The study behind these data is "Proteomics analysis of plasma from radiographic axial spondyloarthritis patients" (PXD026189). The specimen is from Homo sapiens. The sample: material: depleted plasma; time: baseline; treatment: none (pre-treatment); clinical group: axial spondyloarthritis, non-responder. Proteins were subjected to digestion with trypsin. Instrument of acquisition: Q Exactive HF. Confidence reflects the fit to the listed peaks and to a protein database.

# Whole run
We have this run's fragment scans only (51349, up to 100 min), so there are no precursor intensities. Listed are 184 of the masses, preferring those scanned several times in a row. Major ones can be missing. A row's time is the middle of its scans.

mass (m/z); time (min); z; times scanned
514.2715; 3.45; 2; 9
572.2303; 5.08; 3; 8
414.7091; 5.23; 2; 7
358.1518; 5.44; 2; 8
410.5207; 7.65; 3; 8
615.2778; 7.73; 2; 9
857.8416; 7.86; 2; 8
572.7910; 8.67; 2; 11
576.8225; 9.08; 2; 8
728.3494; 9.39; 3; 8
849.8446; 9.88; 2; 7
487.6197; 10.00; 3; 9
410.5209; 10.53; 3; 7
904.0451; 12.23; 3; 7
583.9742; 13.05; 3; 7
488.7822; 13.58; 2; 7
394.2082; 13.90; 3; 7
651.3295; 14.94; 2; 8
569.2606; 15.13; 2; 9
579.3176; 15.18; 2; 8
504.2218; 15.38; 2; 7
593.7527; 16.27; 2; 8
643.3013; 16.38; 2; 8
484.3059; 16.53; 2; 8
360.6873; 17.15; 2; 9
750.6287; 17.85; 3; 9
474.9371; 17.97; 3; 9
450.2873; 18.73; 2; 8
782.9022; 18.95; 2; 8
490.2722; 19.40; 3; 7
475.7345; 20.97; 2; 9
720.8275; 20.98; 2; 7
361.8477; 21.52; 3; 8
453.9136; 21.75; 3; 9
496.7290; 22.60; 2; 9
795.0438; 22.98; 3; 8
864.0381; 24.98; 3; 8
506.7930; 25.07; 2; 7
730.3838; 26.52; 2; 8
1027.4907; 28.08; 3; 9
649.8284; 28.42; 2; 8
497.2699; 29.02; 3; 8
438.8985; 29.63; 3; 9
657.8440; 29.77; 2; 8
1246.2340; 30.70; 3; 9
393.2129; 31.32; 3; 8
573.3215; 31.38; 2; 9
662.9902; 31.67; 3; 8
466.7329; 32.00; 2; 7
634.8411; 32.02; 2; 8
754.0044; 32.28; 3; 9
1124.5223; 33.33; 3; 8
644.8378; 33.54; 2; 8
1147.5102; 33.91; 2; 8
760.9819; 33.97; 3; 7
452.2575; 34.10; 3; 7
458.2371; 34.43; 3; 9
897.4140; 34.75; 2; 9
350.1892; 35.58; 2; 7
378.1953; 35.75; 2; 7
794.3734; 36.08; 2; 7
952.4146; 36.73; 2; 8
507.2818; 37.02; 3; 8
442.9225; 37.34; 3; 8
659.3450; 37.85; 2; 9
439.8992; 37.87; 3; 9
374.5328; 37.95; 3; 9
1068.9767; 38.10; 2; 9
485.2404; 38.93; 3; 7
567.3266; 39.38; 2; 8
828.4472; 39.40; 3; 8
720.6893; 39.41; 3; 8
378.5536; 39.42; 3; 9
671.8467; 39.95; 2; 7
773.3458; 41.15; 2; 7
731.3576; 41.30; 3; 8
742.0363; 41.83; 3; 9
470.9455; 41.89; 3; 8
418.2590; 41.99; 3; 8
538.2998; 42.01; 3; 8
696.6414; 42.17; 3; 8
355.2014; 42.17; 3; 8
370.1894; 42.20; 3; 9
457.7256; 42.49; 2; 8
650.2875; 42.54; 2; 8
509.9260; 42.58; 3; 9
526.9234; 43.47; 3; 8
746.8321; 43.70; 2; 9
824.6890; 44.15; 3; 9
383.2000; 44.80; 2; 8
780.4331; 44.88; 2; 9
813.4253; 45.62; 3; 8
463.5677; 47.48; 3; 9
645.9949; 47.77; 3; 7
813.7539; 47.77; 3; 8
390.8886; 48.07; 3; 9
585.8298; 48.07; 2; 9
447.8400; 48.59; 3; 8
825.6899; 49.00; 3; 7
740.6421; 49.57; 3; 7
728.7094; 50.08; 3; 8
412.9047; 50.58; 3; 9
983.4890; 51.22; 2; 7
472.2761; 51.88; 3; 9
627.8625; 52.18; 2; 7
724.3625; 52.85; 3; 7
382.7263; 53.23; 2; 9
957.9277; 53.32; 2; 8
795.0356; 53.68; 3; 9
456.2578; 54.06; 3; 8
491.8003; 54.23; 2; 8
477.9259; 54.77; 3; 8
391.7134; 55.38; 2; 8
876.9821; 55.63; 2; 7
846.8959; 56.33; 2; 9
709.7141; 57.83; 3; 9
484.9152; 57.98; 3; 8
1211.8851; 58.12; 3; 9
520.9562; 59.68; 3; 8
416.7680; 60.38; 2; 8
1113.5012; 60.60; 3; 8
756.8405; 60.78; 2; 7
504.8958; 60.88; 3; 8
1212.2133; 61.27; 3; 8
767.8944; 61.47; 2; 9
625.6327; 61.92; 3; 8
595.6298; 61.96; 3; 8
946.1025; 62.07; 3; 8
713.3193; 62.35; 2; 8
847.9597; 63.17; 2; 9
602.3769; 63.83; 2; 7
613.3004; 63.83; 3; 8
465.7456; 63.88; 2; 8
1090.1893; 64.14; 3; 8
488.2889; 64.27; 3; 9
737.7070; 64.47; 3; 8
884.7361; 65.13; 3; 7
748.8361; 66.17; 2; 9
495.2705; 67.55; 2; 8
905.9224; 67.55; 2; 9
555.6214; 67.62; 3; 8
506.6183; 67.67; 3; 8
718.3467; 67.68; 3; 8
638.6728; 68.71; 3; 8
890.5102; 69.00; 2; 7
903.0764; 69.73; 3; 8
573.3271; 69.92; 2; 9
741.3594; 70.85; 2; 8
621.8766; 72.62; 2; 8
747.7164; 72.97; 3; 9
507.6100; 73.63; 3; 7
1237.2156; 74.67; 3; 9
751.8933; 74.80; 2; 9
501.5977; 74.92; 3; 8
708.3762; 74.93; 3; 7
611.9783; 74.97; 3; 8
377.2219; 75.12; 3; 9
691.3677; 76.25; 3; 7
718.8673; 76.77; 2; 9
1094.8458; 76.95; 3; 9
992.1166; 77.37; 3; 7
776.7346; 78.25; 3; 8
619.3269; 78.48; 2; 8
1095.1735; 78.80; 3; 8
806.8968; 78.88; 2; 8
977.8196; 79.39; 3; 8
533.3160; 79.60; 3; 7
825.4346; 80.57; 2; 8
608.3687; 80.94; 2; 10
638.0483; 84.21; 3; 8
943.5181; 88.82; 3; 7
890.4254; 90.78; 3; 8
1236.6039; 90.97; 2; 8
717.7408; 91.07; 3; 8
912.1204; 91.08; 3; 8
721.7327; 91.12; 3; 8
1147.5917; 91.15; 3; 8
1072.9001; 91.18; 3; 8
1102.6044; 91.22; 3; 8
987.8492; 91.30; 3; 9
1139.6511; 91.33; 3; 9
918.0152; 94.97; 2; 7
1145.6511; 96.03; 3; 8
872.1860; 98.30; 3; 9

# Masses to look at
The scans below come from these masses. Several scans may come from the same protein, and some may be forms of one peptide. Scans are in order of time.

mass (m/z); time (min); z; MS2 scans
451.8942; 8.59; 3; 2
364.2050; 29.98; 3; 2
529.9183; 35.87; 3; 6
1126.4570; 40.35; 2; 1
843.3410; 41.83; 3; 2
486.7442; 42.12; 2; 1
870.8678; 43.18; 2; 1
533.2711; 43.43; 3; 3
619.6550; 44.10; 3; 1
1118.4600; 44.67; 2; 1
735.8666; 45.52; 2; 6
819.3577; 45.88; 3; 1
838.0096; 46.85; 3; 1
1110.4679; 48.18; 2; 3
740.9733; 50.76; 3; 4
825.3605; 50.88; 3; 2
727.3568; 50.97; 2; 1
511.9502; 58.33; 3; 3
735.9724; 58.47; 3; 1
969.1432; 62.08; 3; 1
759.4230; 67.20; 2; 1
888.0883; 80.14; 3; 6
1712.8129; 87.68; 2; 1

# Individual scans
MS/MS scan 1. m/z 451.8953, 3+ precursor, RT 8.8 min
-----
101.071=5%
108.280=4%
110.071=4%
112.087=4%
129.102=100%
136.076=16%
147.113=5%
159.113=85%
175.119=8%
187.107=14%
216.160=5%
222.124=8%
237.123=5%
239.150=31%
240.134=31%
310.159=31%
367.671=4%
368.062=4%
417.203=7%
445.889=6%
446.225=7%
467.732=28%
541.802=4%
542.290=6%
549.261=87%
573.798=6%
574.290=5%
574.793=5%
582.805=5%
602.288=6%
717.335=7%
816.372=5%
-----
Identified fragments: y1 = 175.12; y4^2 = 310.16; y5^2 = 367.67; y6^2 = 417.20; y7^2 = 467.73; y8^2 = 549.26; y4-17 = 602.29; y6-17 = 816.37; b2-18 = 239.15; b2-17 = 240.13; a1 = 101.07; p-18^3 = 445.89; p-17^3 = 446.23; imm(R-17) = 112.09; imm(Y) = 136.08
Proposed peptide: QKYTVN[Deamidated]QC[Carbamidomethyl]RR
Confidence in the match: 0.95
Other possibilities: -
From: Ceruloplasmin (CP, P00450)

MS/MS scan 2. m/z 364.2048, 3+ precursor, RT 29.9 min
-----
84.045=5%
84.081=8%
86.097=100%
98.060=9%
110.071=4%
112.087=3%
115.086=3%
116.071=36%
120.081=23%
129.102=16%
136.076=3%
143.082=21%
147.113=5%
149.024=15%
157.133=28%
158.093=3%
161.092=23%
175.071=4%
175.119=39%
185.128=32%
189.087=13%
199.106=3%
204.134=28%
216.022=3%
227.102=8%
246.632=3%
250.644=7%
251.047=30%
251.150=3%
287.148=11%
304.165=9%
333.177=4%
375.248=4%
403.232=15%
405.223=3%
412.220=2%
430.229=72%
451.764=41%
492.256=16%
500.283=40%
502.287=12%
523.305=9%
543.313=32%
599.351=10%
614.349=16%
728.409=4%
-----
Identified fragments: y1 = 175.12; y2 = 304.17; y3 = 403.23; y4 = 500.28; y4^2 = 250.64; y5 = 599.35; y7^2 = 451.76; y8^2 = 502.29; b2 = 189.09; b4 = 492.26; b4^2 = 246.63; y1-17 = 158.09; a2 = 161.09; int TFR = 405.22; imm(E-18) = 84.05; imm(R-17) = 112.09; imm(F) = 120.08
Proposed peptide: STFRVPVER
Confidence in the match: 0.99
Other possibilities: -
From: Ceruloplasmin (CP, P00450)

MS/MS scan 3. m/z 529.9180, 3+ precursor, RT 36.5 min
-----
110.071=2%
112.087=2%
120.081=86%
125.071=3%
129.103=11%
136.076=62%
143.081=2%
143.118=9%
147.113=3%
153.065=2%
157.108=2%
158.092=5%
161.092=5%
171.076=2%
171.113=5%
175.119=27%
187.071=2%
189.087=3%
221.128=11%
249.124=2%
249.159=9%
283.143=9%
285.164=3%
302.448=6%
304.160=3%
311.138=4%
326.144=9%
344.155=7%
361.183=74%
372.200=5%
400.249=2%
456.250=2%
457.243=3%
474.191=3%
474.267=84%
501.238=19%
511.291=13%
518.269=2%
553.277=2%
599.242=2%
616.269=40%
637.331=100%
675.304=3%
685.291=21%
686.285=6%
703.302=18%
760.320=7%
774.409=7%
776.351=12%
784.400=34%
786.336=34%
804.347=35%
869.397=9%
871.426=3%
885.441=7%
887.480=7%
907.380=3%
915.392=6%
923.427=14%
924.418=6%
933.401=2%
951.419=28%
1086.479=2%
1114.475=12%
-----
Identified fragments: y1 = 175.12; y2 = 304.16; y3 = 361.18; y4 = 474.27; y5 = 637.33; y6 = 784.40; y7 = 885.44; b2 = 285.16; b3 = 372.20; b4 = 501.24; b5 = 616.27; b6 = 703.30; b7 = 804.35; b8 = 951.42; b9 = 1114.48; y1-18 = 157.11; y1-17 = 158.09; y3-17 = 344.16; y4-17 = 457.24; b5-17 = 599.24; b6-18 = 685.29; b7-18 = 786.34; b8-18 = 933.40; a6 = 675.30; a7 = 776.35; a8 = 923.43; a9 = 1086.48; int LG-28 = 143.12; int ST-28 = 161.09; int ST-18 = 171.08; int LG = 171.11; int GE = 187.07; int ST = 189.09; int TF-28 = 221.13; int TF = 249.12; int FY-28 = 283.14; int FY = 311.14; imm(R-17) = 112.09; imm(F) = 120.08; imm(Y) = 136.08
Proposed peptide: RQSEDSTFYLGER
Confidence in the match: 0.99
Other possibilities: -
From: Ceruloplasmin (CP, P00450)

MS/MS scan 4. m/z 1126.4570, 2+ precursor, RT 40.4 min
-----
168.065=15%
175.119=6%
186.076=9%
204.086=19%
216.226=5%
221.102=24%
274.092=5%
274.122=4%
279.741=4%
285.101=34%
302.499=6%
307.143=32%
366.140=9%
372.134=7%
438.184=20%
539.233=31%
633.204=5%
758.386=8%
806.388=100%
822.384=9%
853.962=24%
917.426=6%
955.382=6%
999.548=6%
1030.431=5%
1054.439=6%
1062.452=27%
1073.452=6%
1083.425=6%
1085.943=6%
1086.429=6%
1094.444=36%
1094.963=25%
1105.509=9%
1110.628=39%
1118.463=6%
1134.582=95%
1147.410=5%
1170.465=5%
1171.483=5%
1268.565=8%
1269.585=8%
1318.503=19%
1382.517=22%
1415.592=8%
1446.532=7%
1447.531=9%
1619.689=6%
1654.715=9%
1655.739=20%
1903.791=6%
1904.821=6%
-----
Identified fragments: y2 = 307.14; y3 = 438.18; y4 = 539.23; y7 = 806.39; y10 = 1105.51; y11 = 1268.57; y12 = 1415.59; y14 = 1619.69; b5 = 633.20; b9 = 1147.41; b12 = 1446.53; y8-17 = 917.43; b12-64 = 1382.52; b12 iso1 = 1447.53
Proposed peptide: MHSM[Dioxidation]NGFM[Oxidation]YGNQPGLTMC[Carbamidomethyl]K
Confidence in the match: 0.25
Other possibilities: M[Dioxidation]HSMNGFM[Oxidation]YGNQPGLTMC[Carbamidomethyl]K, 0.15; none of these, 0.60
The peaks do not settle the modification site.
From: Ceruloplasmin (CP, P00450), if the peptide is right

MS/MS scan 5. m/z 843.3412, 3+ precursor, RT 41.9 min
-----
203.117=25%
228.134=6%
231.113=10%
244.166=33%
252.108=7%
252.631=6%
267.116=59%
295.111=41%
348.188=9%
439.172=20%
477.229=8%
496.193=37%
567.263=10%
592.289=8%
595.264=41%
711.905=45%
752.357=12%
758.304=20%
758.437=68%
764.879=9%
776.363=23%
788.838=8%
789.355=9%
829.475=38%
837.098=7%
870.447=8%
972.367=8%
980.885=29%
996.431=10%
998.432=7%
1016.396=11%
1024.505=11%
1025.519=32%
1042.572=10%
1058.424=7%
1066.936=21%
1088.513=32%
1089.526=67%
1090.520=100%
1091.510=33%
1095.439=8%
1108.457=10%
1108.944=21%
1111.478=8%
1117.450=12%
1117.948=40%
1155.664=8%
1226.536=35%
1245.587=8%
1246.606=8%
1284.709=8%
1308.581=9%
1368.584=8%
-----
Identified fragments: y3 = 348.19; y4 = 477.23; y6 = 752.36; y8 = 996.43; y11 = 1368.58; y16^2 = 980.89; y17^2 = 1016.40; y18^2 = 1066.94; y19^2 = 1117.45; b2 = 295.11; y16-17^2 = 972.37; y18-17^2 = 1058.42; y19-18^2 = 1108.46; y19-17^2 = 1108.94; b2-64 = 231.11; a2 = 267.12
Proposed peptide: M[Oxidation]FTTAPDQVDKEDEDFQESNK and a calcium ion in place of two protons (+37.947 Da), position not fixed by the fragments
Confidence in the match: 0.40
Other possibilities: none of these, 0.60
From: Ceruloplasmin (CP, P00450), if the peptide is right

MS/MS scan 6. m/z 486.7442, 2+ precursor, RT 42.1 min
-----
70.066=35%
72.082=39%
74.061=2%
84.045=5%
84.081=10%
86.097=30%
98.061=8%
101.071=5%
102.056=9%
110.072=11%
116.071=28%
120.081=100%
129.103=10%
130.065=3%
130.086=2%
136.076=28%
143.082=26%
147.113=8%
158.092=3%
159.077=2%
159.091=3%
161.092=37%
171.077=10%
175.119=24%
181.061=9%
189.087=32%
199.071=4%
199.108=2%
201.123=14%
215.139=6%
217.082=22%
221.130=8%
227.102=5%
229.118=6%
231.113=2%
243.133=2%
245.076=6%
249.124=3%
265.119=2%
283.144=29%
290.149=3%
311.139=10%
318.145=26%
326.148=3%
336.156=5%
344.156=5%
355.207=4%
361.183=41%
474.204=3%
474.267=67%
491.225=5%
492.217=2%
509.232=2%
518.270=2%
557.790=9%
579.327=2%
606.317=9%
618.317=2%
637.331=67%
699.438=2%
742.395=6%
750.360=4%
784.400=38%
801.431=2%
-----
Against scan 3, the neutral mass is about 615.26 Da lighter. Shared peaks include that scan's y1, y3, y4, y5 and y6. Shifted by that mass: that scan's b7 to 189.09 (b2 here), b8 to 336.16 (b3 here).
Identified fragments: y1 = 175.12; y3 = 361.18; y4 = 474.27; y5 = 637.33; y6 = 784.40; b2 = 189.09; b3 = 336.16; y1-17 = 158.09; y3-17 = 344.16; b2-18 = 171.08; b3-18 = 318.15; a2 = 161.09; int TF-28 = 221.13; int TF-18 = 231.11; int TF = 249.12; int FY-28 = 283.14; int FY = 311.14; imm(T) = 74.06; imm(E-18) = 84.05; imm(L/I) = 86.10; imm(E) = 102.06; imm(F) = 120.08; imm(Y) = 136.08
Proposed peptide: STFYLGER
Confidence in the match: 0.99
Other possibilities: -
From: Ceruloplasmin (CP, P00450)

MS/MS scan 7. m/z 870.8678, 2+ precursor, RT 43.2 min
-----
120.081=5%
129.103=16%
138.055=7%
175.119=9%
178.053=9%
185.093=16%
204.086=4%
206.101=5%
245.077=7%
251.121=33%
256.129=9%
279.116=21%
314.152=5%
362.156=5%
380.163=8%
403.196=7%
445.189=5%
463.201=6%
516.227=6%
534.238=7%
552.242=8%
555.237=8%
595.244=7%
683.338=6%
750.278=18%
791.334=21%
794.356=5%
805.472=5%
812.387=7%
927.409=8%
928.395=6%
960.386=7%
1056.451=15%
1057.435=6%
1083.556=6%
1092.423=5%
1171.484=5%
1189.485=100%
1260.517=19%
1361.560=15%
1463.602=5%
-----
Identified fragments: y6 = 750.28; y9 = 1092.42; y10 = 1189.49; y10^2 = 595.24; y11 = 1260.52; y12 = 1361.56; b2 = 279.12; b3 = 380.16; b5 = 552.24; y2-18 = 245.08; y8-17 = 960.39; y10-18 = 1171.48; b3-18 = 362.16; b4-18 = 463.20; b5-18 = 534.24; a2 = 251.12; int PDQVD = 555.24; int PDQVDK = 683.34; imm(F) = 120.08
Proposed peptide: MFTTAPDQVDKEDED
Confidence in the match: 0.90
Other possibilities: -
From: Ceruloplasmin (CP, P00450)

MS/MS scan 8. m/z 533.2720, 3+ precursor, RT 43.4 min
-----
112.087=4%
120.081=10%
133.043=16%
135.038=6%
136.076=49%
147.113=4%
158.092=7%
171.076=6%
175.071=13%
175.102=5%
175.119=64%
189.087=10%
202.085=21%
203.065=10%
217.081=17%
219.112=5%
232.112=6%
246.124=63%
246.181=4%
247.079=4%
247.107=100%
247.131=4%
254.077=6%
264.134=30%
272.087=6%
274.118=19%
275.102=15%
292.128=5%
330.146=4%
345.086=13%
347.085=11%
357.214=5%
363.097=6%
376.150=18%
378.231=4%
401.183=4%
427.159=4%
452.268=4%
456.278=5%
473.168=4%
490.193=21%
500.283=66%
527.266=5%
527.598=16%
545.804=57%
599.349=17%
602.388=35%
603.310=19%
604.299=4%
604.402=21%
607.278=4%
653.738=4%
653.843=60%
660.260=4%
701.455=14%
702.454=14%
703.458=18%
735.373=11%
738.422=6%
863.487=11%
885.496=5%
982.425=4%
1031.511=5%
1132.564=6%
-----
Relative to scan 2, the neutral mass is about 507.20 Da heavier. Recurring here: scan 2's y1, y4 and y5.
Identified fragments: y1 = 175.12; y4 = 500.28; y5 = 599.35; y6^2 = 378.23; y9^2 = 545.80; y10^2 = 603.31; y11^2 = 653.84; y12^2 = 735.37; b2 = 292.13; y1-17 = 158.09; y6-17 = 738.42; y7-17 = 885.50; b2-18 = 274.12; b2-17 = 275.10; b3-17 = 376.15; b4-18 = 490.19; b8-17 = 982.43; a2 = 264.13; p-18^3 = 527.27; p-17^3 = 527.60; int ST-18 = 171.08; int DS-28 = 175.07; int ST = 189.09; int DS = 203.07; int TD = 217.08; imm(R-17) = 112.09; imm(F) = 120.08; imm(Y) = 136.08
Proposed peptide: QYTDSTFRVPVER
Confidence in the match: 0.99
Other possibilities: -
From: Ceruloplasmin (CP, P00450)

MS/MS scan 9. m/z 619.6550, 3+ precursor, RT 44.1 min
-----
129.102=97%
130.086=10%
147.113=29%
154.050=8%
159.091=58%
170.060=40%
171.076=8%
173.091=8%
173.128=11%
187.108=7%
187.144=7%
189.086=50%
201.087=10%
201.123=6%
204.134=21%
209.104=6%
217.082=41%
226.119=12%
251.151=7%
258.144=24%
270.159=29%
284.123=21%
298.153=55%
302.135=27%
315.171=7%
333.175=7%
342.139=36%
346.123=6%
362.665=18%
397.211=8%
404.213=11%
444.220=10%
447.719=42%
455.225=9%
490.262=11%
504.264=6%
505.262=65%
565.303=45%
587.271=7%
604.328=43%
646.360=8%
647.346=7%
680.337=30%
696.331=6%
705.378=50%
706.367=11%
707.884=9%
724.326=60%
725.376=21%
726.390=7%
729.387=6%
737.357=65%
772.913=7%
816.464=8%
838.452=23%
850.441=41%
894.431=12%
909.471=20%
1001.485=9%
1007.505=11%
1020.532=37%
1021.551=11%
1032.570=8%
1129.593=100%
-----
Identified fragments: y3 = 342.14; y4 = 455.23; y6 = 680.34; y7 = 737.36; y8 = 850.44; b5 = 587.27; b6 = 724.33; b6^2 = 362.67; b8 = 894.43; b8^2 = 447.72; b9 = 1007.51; b9^2 = 504.26; a6 = 696.33
Proposed peptide: KAEEEHLGILGPQLHAD
Confidence in the match: 0.99
Other possibilities: -
From: Ceruloplasmin (CP, P00450)

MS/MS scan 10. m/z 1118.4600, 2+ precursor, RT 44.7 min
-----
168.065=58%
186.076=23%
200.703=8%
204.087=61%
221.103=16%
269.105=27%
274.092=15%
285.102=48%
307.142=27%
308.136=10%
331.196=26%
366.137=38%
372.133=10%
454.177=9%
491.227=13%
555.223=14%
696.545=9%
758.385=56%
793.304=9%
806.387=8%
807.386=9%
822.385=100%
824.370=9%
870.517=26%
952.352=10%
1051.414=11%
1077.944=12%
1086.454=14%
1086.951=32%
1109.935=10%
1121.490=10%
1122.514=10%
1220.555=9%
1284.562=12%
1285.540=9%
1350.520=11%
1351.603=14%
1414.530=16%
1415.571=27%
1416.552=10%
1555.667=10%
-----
Identified fragments: y2 = 307.14; y3 = 454.18; y4 = 555.22; y7 = 822.39; y10 = 1121.49; y11 = 1284.56; b2 = 285.10; b3 = 372.13; b8 = 952.35; b12 = 1414.53; y4-64 = 491.23; y7-64 = 758.39; y12-64 = 1351.60; b2-64 = 221.10; b3-64 = 308.14; b9-64 = 1051.41; p-64^2 = 1086.45; p-17^2 = 1109.94; p-64^2 iso1 = 1086.95
Proposed peptide: M[Oxidation]HSMNGFMYGNQPGLTM[Oxidation]C[Carbamidomethyl]K
Confidence in the match: 0.85
Other possibilities: none of these, 0.15
From: Ceruloplasmin (CP, P00450)

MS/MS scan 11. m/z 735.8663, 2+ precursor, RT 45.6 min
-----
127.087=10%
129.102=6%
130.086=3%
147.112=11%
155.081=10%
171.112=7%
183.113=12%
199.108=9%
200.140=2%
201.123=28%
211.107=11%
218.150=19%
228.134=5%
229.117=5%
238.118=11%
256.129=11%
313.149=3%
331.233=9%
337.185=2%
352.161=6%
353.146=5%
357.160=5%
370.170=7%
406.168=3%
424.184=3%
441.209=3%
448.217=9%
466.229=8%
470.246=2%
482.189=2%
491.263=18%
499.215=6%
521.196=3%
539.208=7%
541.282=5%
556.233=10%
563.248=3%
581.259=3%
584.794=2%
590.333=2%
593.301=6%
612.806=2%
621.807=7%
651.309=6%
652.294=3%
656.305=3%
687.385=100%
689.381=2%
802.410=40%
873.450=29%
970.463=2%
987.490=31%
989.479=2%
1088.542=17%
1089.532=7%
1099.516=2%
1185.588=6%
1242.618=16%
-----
Identified fragments: y1 = 147.11; y2 = 218.15; y3 = 331.23; y4 = 491.26; y5 = 590.33; y6 = 687.39; y7 = 802.41; y8 = 873.45; y9 = 987.49; y10 = 1088.54; y11 = 1185.59; y11^2 = 593.30; y12 = 1242.62; y12^2 = 621.81; b2 = 229.12; y1-18 = 129.10; y1-17 = 130.09; y2-18 = 200.14; y9-17 = 970.46; y11-17^2 = 584.79; y12-18^2 = 612.81; b2-18 = 211.11; b5-18 = 466.23; b6-17 = 581.26; b7-18 = 651.31; b7-17 = 652.29; a2 = 201.12; int GP-28 = 127.09; int GP = 155.08; int PT-28 = 171.11; int PT = 199.11; int GPT-18 = 238.12; int GPT = 256.13; int PTN = 313.15; int PVC[Carbamidomethyl] = 357.16; int GPTN = 370.17; int PTNAD = 499.22; int PVC[Carbamidomethyl]LA = 541.28
Proposed peptide: EVGPTNADPVC[Carbamidomethyl]LAK
Confidence in the match: 0.99
Other possibilities: -
From: Ceruloplasmin (CP, P00450)

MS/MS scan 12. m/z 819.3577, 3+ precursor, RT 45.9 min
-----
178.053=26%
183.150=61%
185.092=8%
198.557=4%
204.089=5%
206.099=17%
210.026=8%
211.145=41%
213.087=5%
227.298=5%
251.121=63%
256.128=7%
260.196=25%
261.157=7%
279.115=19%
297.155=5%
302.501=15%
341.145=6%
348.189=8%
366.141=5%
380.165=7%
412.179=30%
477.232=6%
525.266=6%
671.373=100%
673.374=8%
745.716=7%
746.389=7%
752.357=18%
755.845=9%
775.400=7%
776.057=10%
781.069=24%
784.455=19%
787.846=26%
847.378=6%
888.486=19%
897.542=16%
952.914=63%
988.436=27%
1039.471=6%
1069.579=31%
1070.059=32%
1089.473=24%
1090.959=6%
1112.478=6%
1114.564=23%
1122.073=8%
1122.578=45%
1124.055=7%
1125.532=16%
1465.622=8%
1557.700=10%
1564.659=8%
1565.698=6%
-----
Identified fragments: y2 = 261.16; y3 = 348.19; y4 = 477.23; y6 = 752.36; y12 = 1465.62; y13 = 1564.66; y16^2 = 952.91; y17^2 = 988.44; y19^2 = 1089.47; b2 = 279.12; b3 = 380.17; a2 = 251.12; int PDQ = 341.15
Proposed peptide: MFTTAPDQVD[Dehydrated]KEDEDFQESNK
Confidence in the match: 0.20
Other possibilities: MFTTAPDQVDKED[Dehydrated]EDFQESNK, 0.20; MFTTAPDQVDKEDED[Dehydrated]FQESNK, 0.20; MFTTAPDQVDKE[Dehydrated]DEDFQESNK, 0.10; none of these, 0.30
The peaks do not settle the modification site.
From: Ceruloplasmin (CP, P00450), if the peptide is right

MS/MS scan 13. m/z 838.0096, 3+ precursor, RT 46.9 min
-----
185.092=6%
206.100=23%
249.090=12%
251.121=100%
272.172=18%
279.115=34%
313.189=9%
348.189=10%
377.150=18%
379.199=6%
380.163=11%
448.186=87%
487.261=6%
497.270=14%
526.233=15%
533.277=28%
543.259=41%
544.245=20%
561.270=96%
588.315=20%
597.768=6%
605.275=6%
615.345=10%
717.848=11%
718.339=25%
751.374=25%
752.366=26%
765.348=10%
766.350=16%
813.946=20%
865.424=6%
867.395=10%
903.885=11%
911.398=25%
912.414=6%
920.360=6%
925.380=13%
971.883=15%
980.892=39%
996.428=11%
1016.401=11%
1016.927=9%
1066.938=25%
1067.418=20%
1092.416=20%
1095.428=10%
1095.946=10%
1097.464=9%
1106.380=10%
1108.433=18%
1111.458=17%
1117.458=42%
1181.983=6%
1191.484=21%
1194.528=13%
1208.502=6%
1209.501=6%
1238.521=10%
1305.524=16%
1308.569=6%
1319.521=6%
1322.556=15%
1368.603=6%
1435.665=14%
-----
Relative to scan 7, this peptide measures about 771.29 Da heavier. Recurring here: that scan's b2 and b3. Moved by the same mass, divided by the ion's charge: that scan's y10^2 to 980.89 (y16^2 here).
Identified fragments: y3 = 348.19; y6 = 752.37; y7 = 867.40; y8 = 996.43; y9 = 1111.46; y11 = 1368.60; y16^2 = 980.89; y17^2 = 1016.40; y18^2 = 1066.94; y19^2 = 1117.46; b2 = 279.12; b3 = 380.16; y16-18^2 = 971.88; y19-18^2 = 1108.43; y20-18^2 = 1181.98; a2 = 251.12
Proposed peptide: MFTTAPDQVDKEDEDFQESNK, carrying a calcium ion in place of two protons (+37.947 Da) at an undetermined site
Confidence in the match: 0.90
Other possibilities: -
From: Ceruloplasmin (CP, P00450)

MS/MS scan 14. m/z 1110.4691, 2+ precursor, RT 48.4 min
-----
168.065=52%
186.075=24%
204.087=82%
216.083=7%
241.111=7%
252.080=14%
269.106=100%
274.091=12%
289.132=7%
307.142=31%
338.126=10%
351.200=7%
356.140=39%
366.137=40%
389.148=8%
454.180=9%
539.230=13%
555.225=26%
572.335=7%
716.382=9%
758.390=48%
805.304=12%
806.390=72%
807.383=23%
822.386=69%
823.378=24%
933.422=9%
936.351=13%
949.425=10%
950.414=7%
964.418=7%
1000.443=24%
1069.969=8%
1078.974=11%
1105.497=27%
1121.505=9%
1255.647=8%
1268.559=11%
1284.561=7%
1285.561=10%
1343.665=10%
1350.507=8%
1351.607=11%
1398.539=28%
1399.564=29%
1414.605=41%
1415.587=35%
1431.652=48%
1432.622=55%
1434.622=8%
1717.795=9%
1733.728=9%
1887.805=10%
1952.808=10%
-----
Compared with scan 10, this peptide measures about 15.98 Da lighter. Recurring here: that scan's y2, y3, y4, y7, y10 and y11. Moved by the same mass: scan 10's b8 to 936.35, b12 to 1398.54.
Identified fragments: y2 = 307.14; y3 = 454.18; y4 = 555.23; y7 = 822.39; y10 = 1121.51; y11 = 1284.56; y12 = 1415.59; y15 = 1733.73; b2 = 269.11; b3 = 356.14; b7 = 805.30; b8 = 936.35; b12 = 1398.54; y2-18 = 289.13; y7-64 = 758.39; y8-17 = 933.42; y12-64 = 1351.61; y17-64 = 1887.81; b3-18 = 338.13; a2 = 241.11; y11 iso1 = 1285.56
Proposed peptide: MHSMNGFMYGNQPGLTM[Oxidation]C[Carbamidomethyl]K
Confidence in the match: 0.90
Other possibilities: -
From: Ceruloplasmin (CP, P00450)

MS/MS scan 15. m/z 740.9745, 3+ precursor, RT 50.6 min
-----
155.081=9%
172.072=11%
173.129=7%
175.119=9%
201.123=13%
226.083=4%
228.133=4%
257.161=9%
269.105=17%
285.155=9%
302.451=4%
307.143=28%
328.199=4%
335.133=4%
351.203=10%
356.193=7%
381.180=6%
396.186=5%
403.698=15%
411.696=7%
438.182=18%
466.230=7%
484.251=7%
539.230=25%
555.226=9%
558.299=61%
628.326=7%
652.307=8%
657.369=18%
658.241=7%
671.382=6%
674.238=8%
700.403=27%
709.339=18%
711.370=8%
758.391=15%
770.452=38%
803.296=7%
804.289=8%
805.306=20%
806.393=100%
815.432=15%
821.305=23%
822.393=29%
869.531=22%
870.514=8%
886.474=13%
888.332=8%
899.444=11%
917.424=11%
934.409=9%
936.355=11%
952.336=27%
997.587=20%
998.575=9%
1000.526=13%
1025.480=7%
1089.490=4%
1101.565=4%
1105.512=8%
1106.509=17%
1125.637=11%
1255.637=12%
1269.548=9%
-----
Against scan 10, this peptide measures about 15.00 Da lighter. Recurring here: that scan's b8 and y2. Shifted by that mass: that scan's y10 to 1106.51, y11 to 1269.55.
Identified fragments: y2 = 307.14; y3 = 438.18; y4 = 539.23; y5 = 652.31; y6 = 709.34; y7 = 806.39; y7^2 = 403.70; y10 = 1106.51; y11 = 1269.55; b2 = 269.11; b6 = 674.24; b7 = 821.31; b8 = 952.34; y8-17 = 917.42; b7-18 = 803.30; b7-17 = 804.29
Proposed peptide: MHSM[Oxidation]NGFMYGN[Deamidated]QPGLTMC[Carbamidomethyl]K
Confidence in the match: 0.80
Other possibilities: MHSMNGFM[Oxidation]YGN[Deamidated]QPGLTMC[Carbamidomethyl]K, 0.05; MHSMNGFM[Oxidation]YGNQ[Deamidated]PGLTMC[Carbamidomethyl]K, 0.05
The peaks do not settle the modification site.
From: Ceruloplasmin (CP, P00450)

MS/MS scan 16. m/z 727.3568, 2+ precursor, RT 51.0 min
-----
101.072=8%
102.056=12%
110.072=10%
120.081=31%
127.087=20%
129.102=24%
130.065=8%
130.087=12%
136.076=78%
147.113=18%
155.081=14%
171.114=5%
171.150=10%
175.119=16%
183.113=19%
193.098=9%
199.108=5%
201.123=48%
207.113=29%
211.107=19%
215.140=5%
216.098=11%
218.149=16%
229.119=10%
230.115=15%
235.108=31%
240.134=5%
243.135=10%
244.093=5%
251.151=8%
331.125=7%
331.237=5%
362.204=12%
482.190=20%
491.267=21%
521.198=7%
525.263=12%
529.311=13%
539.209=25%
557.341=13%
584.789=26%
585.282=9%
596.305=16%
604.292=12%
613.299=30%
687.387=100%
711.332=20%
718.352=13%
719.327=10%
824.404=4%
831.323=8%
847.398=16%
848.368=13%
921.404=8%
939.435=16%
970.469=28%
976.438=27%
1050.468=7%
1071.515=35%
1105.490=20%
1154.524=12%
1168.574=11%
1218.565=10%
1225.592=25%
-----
Against scan 11, this peptide measures about 17.02 Da lighter. Shared peaks include scan 11's b2, y1, y2, y3, y4 and y6. Shifted by that mass, divided by the ion's charge: that scan's y9 to 970.47, y10 to 1071.52, y11 to 1168.57, y11^2 to 584.79, y12 to 1225.59.
Identified fragments: y1 = 147.11; y2 = 218.15; y3 = 331.24; y4 = 491.27; y6 = 687.39; y9 = 970.47; y10 = 1071.52; y11 = 1168.57; y11^2 = 584.79; y12 = 1225.59; y12^2 = 613.30; b2 = 229.12; y1-18 = 129.10; y1-17 = 130.09; y12-18^2 = 604.29; b2-18 = 211.11; a1 = 102.06; a2 = 201.12; p-18^2 = 718.35; int GP-28 = 127.09; int GP = 155.08; int PT-28 = 171.11; int PT = 199.11; int PTN[Ammonia-loss]AD = 482.19
Proposed peptide: EVGPTN[Ammonia-loss]ADPVC[Carbamidomethyl]LAK
Confidence in the match: 0.70
Other possibilities: none of these, 0.30
From: Ceruloplasmin (CP, P00450), if the peptide is right

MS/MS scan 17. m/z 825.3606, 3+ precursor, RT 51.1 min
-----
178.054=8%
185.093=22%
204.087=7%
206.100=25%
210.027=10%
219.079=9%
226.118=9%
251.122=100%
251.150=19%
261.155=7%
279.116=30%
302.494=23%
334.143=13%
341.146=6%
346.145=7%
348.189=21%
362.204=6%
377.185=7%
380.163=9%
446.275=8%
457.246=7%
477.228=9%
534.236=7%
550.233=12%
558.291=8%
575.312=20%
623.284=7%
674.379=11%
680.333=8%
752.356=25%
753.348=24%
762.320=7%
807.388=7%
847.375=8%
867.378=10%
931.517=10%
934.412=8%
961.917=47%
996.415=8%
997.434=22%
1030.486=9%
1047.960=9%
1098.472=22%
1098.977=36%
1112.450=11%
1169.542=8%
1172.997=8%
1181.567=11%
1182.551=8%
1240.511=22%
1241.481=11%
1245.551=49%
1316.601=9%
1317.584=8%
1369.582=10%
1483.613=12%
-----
Compared with scan 13, the neutral mass is about 37.95 Da lighter. Recurring here: that scan's b2, b3, y3, y6, y7 and y8. Shifted by that mass, divided by the ion's charge: that scan's y16^2 to 961.92, y17^2 to 997.43, y18^2 to 1047.96, y19^2 to 1098.47.
Identified fragments: y2 = 261.16; y3 = 348.19; y4 = 477.23; y6 = 752.36; y7 = 867.38; y8 = 996.42; y10 = 1240.51; y12 = 1483.61; y16^2 = 961.92; y17^2 = 997.43; y18^2 = 1047.96; y19^2 = 1098.47; b2 = 279.12; b3 = 380.16; y14-17^2 = 847.38; b5-18 = 534.24; a2 = 251.12; int PDQ = 341.15; y19^2 iso1 = 1098.98
Proposed peptide: MFTTAPDQVDKEDEDFQESNK
Confidence in the match: 0.99
Other possibilities: -
From: Ceruloplasmin (CP, P00450)

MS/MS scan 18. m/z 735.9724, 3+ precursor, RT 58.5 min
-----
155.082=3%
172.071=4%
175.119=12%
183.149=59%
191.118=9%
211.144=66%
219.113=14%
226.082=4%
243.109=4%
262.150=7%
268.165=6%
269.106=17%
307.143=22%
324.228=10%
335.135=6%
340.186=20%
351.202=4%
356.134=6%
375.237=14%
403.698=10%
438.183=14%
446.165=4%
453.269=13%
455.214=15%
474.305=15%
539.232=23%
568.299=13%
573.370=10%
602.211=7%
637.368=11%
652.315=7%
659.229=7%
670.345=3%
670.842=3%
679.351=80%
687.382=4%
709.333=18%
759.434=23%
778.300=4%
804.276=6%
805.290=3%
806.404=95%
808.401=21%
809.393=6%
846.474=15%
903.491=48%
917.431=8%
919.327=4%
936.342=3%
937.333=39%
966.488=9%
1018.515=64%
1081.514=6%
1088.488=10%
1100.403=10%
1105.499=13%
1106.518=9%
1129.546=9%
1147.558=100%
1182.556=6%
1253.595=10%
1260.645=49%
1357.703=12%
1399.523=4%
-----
Identified fragments: y2 = 307.14; y3 = 438.18; y4 = 539.23; y5 = 652.32; y6 = 709.33; y7 = 806.40; y7^2 = 403.70; y10 = 1105.50; b2 = 269.11; b3 = 356.13; b5 = 602.21; b6 = 659.23; b8 = 937.33; b9 = 1100.40; b12 = 1399.52; y8-17 = 917.43; y10-17 = 1088.49; b8-18 = 919.33; int PGL = 268.17; int YGN = 335.14
Proposed peptide: MHSMN[Deamidated]GFMYGNQPGLTMC[Carbamidomethyl]K selected as M+1
Confidence in the match: 0.90
Other possibilities: -
From: Ceruloplasmin (CP, P00450)

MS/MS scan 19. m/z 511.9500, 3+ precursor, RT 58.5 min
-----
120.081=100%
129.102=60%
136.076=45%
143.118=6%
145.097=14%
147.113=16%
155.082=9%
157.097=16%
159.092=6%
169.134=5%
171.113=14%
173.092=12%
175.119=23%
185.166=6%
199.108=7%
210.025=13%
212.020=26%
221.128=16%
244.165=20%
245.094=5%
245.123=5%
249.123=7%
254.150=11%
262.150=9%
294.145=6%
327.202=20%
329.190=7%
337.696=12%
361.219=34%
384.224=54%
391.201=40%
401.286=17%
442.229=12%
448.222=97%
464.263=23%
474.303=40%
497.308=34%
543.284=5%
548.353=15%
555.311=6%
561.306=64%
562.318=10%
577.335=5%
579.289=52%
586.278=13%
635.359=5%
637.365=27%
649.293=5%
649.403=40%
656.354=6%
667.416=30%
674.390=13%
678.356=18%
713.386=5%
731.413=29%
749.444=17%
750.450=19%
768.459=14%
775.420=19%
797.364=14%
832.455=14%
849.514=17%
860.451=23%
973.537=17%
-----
Identified fragments: y1 = 147.11; y2 = 294.15; y3 = 391.20; y4 = 448.22; y5 = 561.31; y6 = 674.39; y6^2 = 337.70; y7 = 731.41; y8 = 832.46; b2 = 199.11; b3 = 327.20; b4 = 442.23; b5 = 555.31; b8 = 860.45; b9 = 973.54; y1-18 = 129.10; y4-64 = 384.22; y5-64 = 497.31; y7-64 = 667.42; y8-64 = 768.46; a2 = 171.11; imm(F) = 120.08
Proposed peptide: PTKDIFTGLIGPM[Oxidation]K
Confidence in the match: 0.98
Other possibilities: -
From: Ceruloplasmin (CP, P00450)

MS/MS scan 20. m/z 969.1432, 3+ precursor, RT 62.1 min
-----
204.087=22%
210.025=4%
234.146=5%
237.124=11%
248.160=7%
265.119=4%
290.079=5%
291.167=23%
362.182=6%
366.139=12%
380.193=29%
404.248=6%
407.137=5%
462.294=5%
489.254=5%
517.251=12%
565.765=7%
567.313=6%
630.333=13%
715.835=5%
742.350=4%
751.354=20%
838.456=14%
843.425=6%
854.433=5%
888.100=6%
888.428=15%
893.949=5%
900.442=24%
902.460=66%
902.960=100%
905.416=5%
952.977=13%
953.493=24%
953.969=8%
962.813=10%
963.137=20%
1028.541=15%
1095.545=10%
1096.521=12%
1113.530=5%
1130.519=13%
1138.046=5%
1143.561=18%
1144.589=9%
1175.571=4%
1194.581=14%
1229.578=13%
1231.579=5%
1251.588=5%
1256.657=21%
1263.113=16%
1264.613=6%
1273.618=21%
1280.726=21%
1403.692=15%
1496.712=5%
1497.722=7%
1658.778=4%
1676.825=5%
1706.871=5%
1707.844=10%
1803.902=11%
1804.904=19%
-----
Identified fragments: y2 = 234.15; y3 = 291.17; y4 = 404.25; y5 = 567.31; y7 = 843.43; y8 = 900.44; y9 = 1028.54; y10 = 1143.56; y11 = 1256.66; y20^2 = 1138.05; y21^2 = 1194.58; y22^2 = 1263.11; y23^3 = 888.10; b3 = 380.19; b4 = 517.25; b5 = 630.33; b7 = 888.43; b9 = 1130.52; b9^2 = 565.77; b10 = 1229.58; b12^2 = 715.84; b13^2 = 751.35; b3-18 = 362.18; b6-17 = 742.35; a4 = 489.25; p-18^3 = 962.81; p-17^3 = 963.14
Proposed peptide: ELHHLQ[Deamidated]EQNVSNAFLDKGEFYIGSK selected as M+1
Confidence in the match: 0.90
Other possibilities: -
From: Ceruloplasmin (CP, P00450)

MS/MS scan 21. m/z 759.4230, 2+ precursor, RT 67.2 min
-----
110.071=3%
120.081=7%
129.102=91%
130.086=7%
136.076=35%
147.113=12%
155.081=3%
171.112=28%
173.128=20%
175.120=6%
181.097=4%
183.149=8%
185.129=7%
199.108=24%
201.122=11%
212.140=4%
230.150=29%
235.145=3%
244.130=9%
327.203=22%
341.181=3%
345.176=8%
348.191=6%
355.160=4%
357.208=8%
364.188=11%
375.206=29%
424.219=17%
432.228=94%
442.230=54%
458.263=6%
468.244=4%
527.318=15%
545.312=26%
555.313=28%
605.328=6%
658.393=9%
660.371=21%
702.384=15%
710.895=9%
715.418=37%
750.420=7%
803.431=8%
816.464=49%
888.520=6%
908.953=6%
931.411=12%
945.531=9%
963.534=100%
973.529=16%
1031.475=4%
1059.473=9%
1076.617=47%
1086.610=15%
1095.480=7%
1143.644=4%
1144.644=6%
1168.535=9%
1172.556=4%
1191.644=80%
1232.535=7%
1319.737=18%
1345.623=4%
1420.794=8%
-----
Compared with scan 19, the neutral mass is about 16.00 Da lighter. Recurring here: scan 19's b2, b3, b4, b5, b9 and y1. Shifted by that mass: that scan's y3 to 375.21, y4 to 432.23, y5 to 545.31, y6 to 658.39, y7 to 715.42.
Identified fragments: y1 = 147.11; y3 = 375.21; y4 = 432.23; y5 = 545.31; y6 = 658.39; y7 = 715.42; y8 = 816.46; y9 = 963.53; y10 = 1076.62; y11 = 1191.64; y12 = 1319.74; y12^2 = 660.37; y13 = 1420.79; y13^2 = 710.90; b2 = 199.11; b3 = 327.20; b4 = 442.23; b5 = 555.31; b6 = 702.38; b7 = 803.43; b9 = 973.53; b10 = 1086.61; b11 = 1143.64; y1-18 = 129.10; y1-17 = 130.09; y9-18 = 945.53; b2-18 = 181.10; b4-18 = 424.22; a2 = 171.11; a5 = 527.32; p-18^2 = 750.42; int GP = 155.08; int TK-18 = 212.14; int TK = 230.15; int KD = 244.13; int TKD = 345.18; int TKDI = 458.26; imm(F) = 120.08
Proposed peptide: PTKDIFTGLIGPMK
Confidence in the match: 0.99
Other possibilities: -
From: Ceruloplasmin (CP, P00450)

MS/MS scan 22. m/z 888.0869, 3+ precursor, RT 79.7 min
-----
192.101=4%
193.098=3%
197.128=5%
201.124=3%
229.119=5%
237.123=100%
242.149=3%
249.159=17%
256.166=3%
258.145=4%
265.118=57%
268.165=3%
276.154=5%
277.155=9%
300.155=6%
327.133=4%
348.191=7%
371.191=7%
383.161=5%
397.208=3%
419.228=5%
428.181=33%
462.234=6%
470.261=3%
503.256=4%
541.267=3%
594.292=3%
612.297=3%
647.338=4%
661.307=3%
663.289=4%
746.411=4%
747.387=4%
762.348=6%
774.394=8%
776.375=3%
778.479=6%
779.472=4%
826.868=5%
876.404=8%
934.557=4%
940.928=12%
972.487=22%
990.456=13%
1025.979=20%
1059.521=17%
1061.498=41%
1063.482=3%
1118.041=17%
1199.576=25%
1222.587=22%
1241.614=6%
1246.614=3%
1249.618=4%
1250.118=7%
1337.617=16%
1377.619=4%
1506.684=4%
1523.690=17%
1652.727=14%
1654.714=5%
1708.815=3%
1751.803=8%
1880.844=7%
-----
Identified fragments: y2 = 276.15; y3 = 462.23; y5 = 747.39; y7 = 972.49; y8 = 1059.52; y9 = 1222.59; y10 = 1337.62; y11 = 1523.69; y11^2 = 762.35; y12 = 1652.73; y12^2 = 826.87; y13 = 1751.80; y13^2 = 876.40; y14 = 1880.84; y14^2 = 940.93; y15^2 = 990.46; y16^2 = 1025.98; y17^2 = 1061.50; y18^2 = 1118.04; y19^2 = 1199.58; b2 = 265.12; b3 = 428.18; b4 = 541.27; b5 = 612.30; y2-18 = 258.15; b5-18 = 594.29; a2 = 237.12; int VE-28 = 201.12; int VE = 229.12; int AAV = 242.15; int YI-28 = 249.16; int IAA = 256.17; int YI = 277.16; int AVE = 300.16; int YY = 327.13; int YIA = 348.19; int AAVE = 371.19; int YIAA = 419.23
Proposed peptide: TYYIAAVEVEWDYSPQREWEK
Confidence in the match: 0.99
Other possibilities: -
From: Ceruloplasmin (CP, P00450)

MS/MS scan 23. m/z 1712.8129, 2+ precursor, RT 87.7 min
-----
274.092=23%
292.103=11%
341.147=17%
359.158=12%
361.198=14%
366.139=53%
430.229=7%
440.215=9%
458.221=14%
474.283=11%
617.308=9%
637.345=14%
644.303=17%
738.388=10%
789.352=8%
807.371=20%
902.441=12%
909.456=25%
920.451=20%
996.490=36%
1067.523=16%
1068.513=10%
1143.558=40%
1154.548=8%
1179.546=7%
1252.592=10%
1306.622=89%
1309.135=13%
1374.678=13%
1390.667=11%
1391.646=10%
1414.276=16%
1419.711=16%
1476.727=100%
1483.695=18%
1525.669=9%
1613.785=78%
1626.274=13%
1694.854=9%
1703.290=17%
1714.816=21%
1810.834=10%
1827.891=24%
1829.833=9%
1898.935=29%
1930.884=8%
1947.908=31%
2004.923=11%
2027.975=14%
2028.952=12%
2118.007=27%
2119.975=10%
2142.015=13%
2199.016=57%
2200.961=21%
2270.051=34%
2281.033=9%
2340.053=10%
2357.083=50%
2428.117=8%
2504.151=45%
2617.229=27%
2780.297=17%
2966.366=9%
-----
Identified fragments: y2 = 361.20; y3 = 474.28; y4 = 637.35; y5 = 738.39; y7 = 909.46; y8 = 996.49; y9 = 1143.56; y10 = 1306.62; y11 = 1419.71; y12 = 1476.73; y13 = 1613.79; y15 = 1827.89; y16 = 1898.94; y17 = 2027.98; y18 = 2142.02; y19 = 2199.02; y20 = 2270.05; y21 = 2357.08; y22 = 2504.15; y22^2 = 1252.59; y23 = 2617.23; y23^2 = 1309.14; y24 = 2780.30; y24^2 = 1390.67; y25 = 2966.37; y25^2 = 1483.70; y28^2 = 1626.27; b4 = 359.16; b5 = 458.22; b6 = 644.30; b7 = 807.37; b8 = 920.45; b9 = 1067.52; b10 = 1154.55; b14 = 1525.67; b17 = 1810.83; b18 = 1947.91; b19 = 2004.92; b20 = 2118.01; b21 = 2281.03; b22 = 2428.12; y14-18 = 1694.85; y21-17 = 2340.05; b4-18 = 341.15; b5-18 = 440.22; b7-18 = 789.35; b8-18 = 902.44; b18-17 = 1930.88; a5 = 430.23; p-18^2 = 1703.29
Proposed peptide: GDSVVWYLFSAGNEADVHGIYFSGNTYLWR selected as M+1
Confidence in the match: 0.99
Other possibilities: -
From: Ceruloplasmin (CP, P00450)

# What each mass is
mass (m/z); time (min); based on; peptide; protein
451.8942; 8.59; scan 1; QKYTVN[Deamidated]QC[Carbamidomethyl]RR; CP
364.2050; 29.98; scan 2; STFRVPVER; CP
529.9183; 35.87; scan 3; RQSEDSTFYLGER; CP
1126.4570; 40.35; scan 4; MHSM[Dioxidation]NGFM[Oxidation]YGNQPGLTMC[Carbamidomethyl]K (only a guess); CP, if the peptide is right
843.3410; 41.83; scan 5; M[Oxidation]FTTAPDQVDKEDEDFQESNK with a calcium ion in place of two protons (+37.947 Da); the site is not settled (only a guess); CP, if the peptide is right
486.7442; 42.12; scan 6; STFYLGER; CP
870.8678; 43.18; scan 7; MFTTAPDQVDKEDED; CP
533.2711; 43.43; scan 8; QYTDSTFRVPVER; CP
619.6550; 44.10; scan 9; KAEEEHLGILGPQLHAD; CP
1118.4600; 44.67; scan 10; M[Oxidation]HSMNGFMYGNQPGLTM[Oxidation]C[Carbamidomethyl]K; CP
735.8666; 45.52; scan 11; EVGPTNADPVC[Carbamidomethyl]LAK; CP
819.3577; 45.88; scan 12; MFTTAPDQVD[Dehydrated]KEDEDFQESNK (only a guess); CP, if the peptide is right
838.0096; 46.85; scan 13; MFTTAPDQVDKEDEDFQESNK with a calcium ion in place of two protons (+37.947 Da) (unlocalised); CP
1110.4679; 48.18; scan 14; MHSMNGFMYGNQPGLTM[Oxidation]C[Carbamidomethyl]K; CP
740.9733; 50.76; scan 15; MHSM[Oxidation]NGFMYGN[Deamidated]QPGLTMC[Carbamidomethyl]K (site uncertain); CP
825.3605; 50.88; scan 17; MFTTAPDQVDKEDEDFQESNK; CP
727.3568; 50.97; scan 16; EVGPTN[Ammonia-loss]ADPVC[Carbamidomethyl]LAK (uncertain); CP, if the peptide is right
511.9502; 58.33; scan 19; PTKDIFTGLIGPM[Oxidation]K; CP
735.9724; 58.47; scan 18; MHSMN[Deamidated]GFMYGNQPGLTMC[Carbamidomethyl]K selected as M+1; CP
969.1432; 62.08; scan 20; ELHHLQ[Deamidated]EQNVSNAFLDKGEFYIGSK selected as M+1; CP
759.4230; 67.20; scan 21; PTKDIFTGLIGPMK; CP
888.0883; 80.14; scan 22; TYYIAAVEVEWDYSPQREWEK; CP
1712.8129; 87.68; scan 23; GDSVVWYLFSAGNEADVHGIYFSGNTYLWR selected as M+1; CP

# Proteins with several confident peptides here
- Scans 1, 2, 3, 6, 7, 8, 9, 10, 11, 13, 14, 15, 17, 18, 19, 20, 21, 22 and 23: 14 peptides of Ceruloplasmin (CP, P00450). These scans cover residues 524-537, 545-558, 599-668, 711-778 and 786-815 of its 1065 residues. Scans 4, 5, 12 and 16 may belong here too.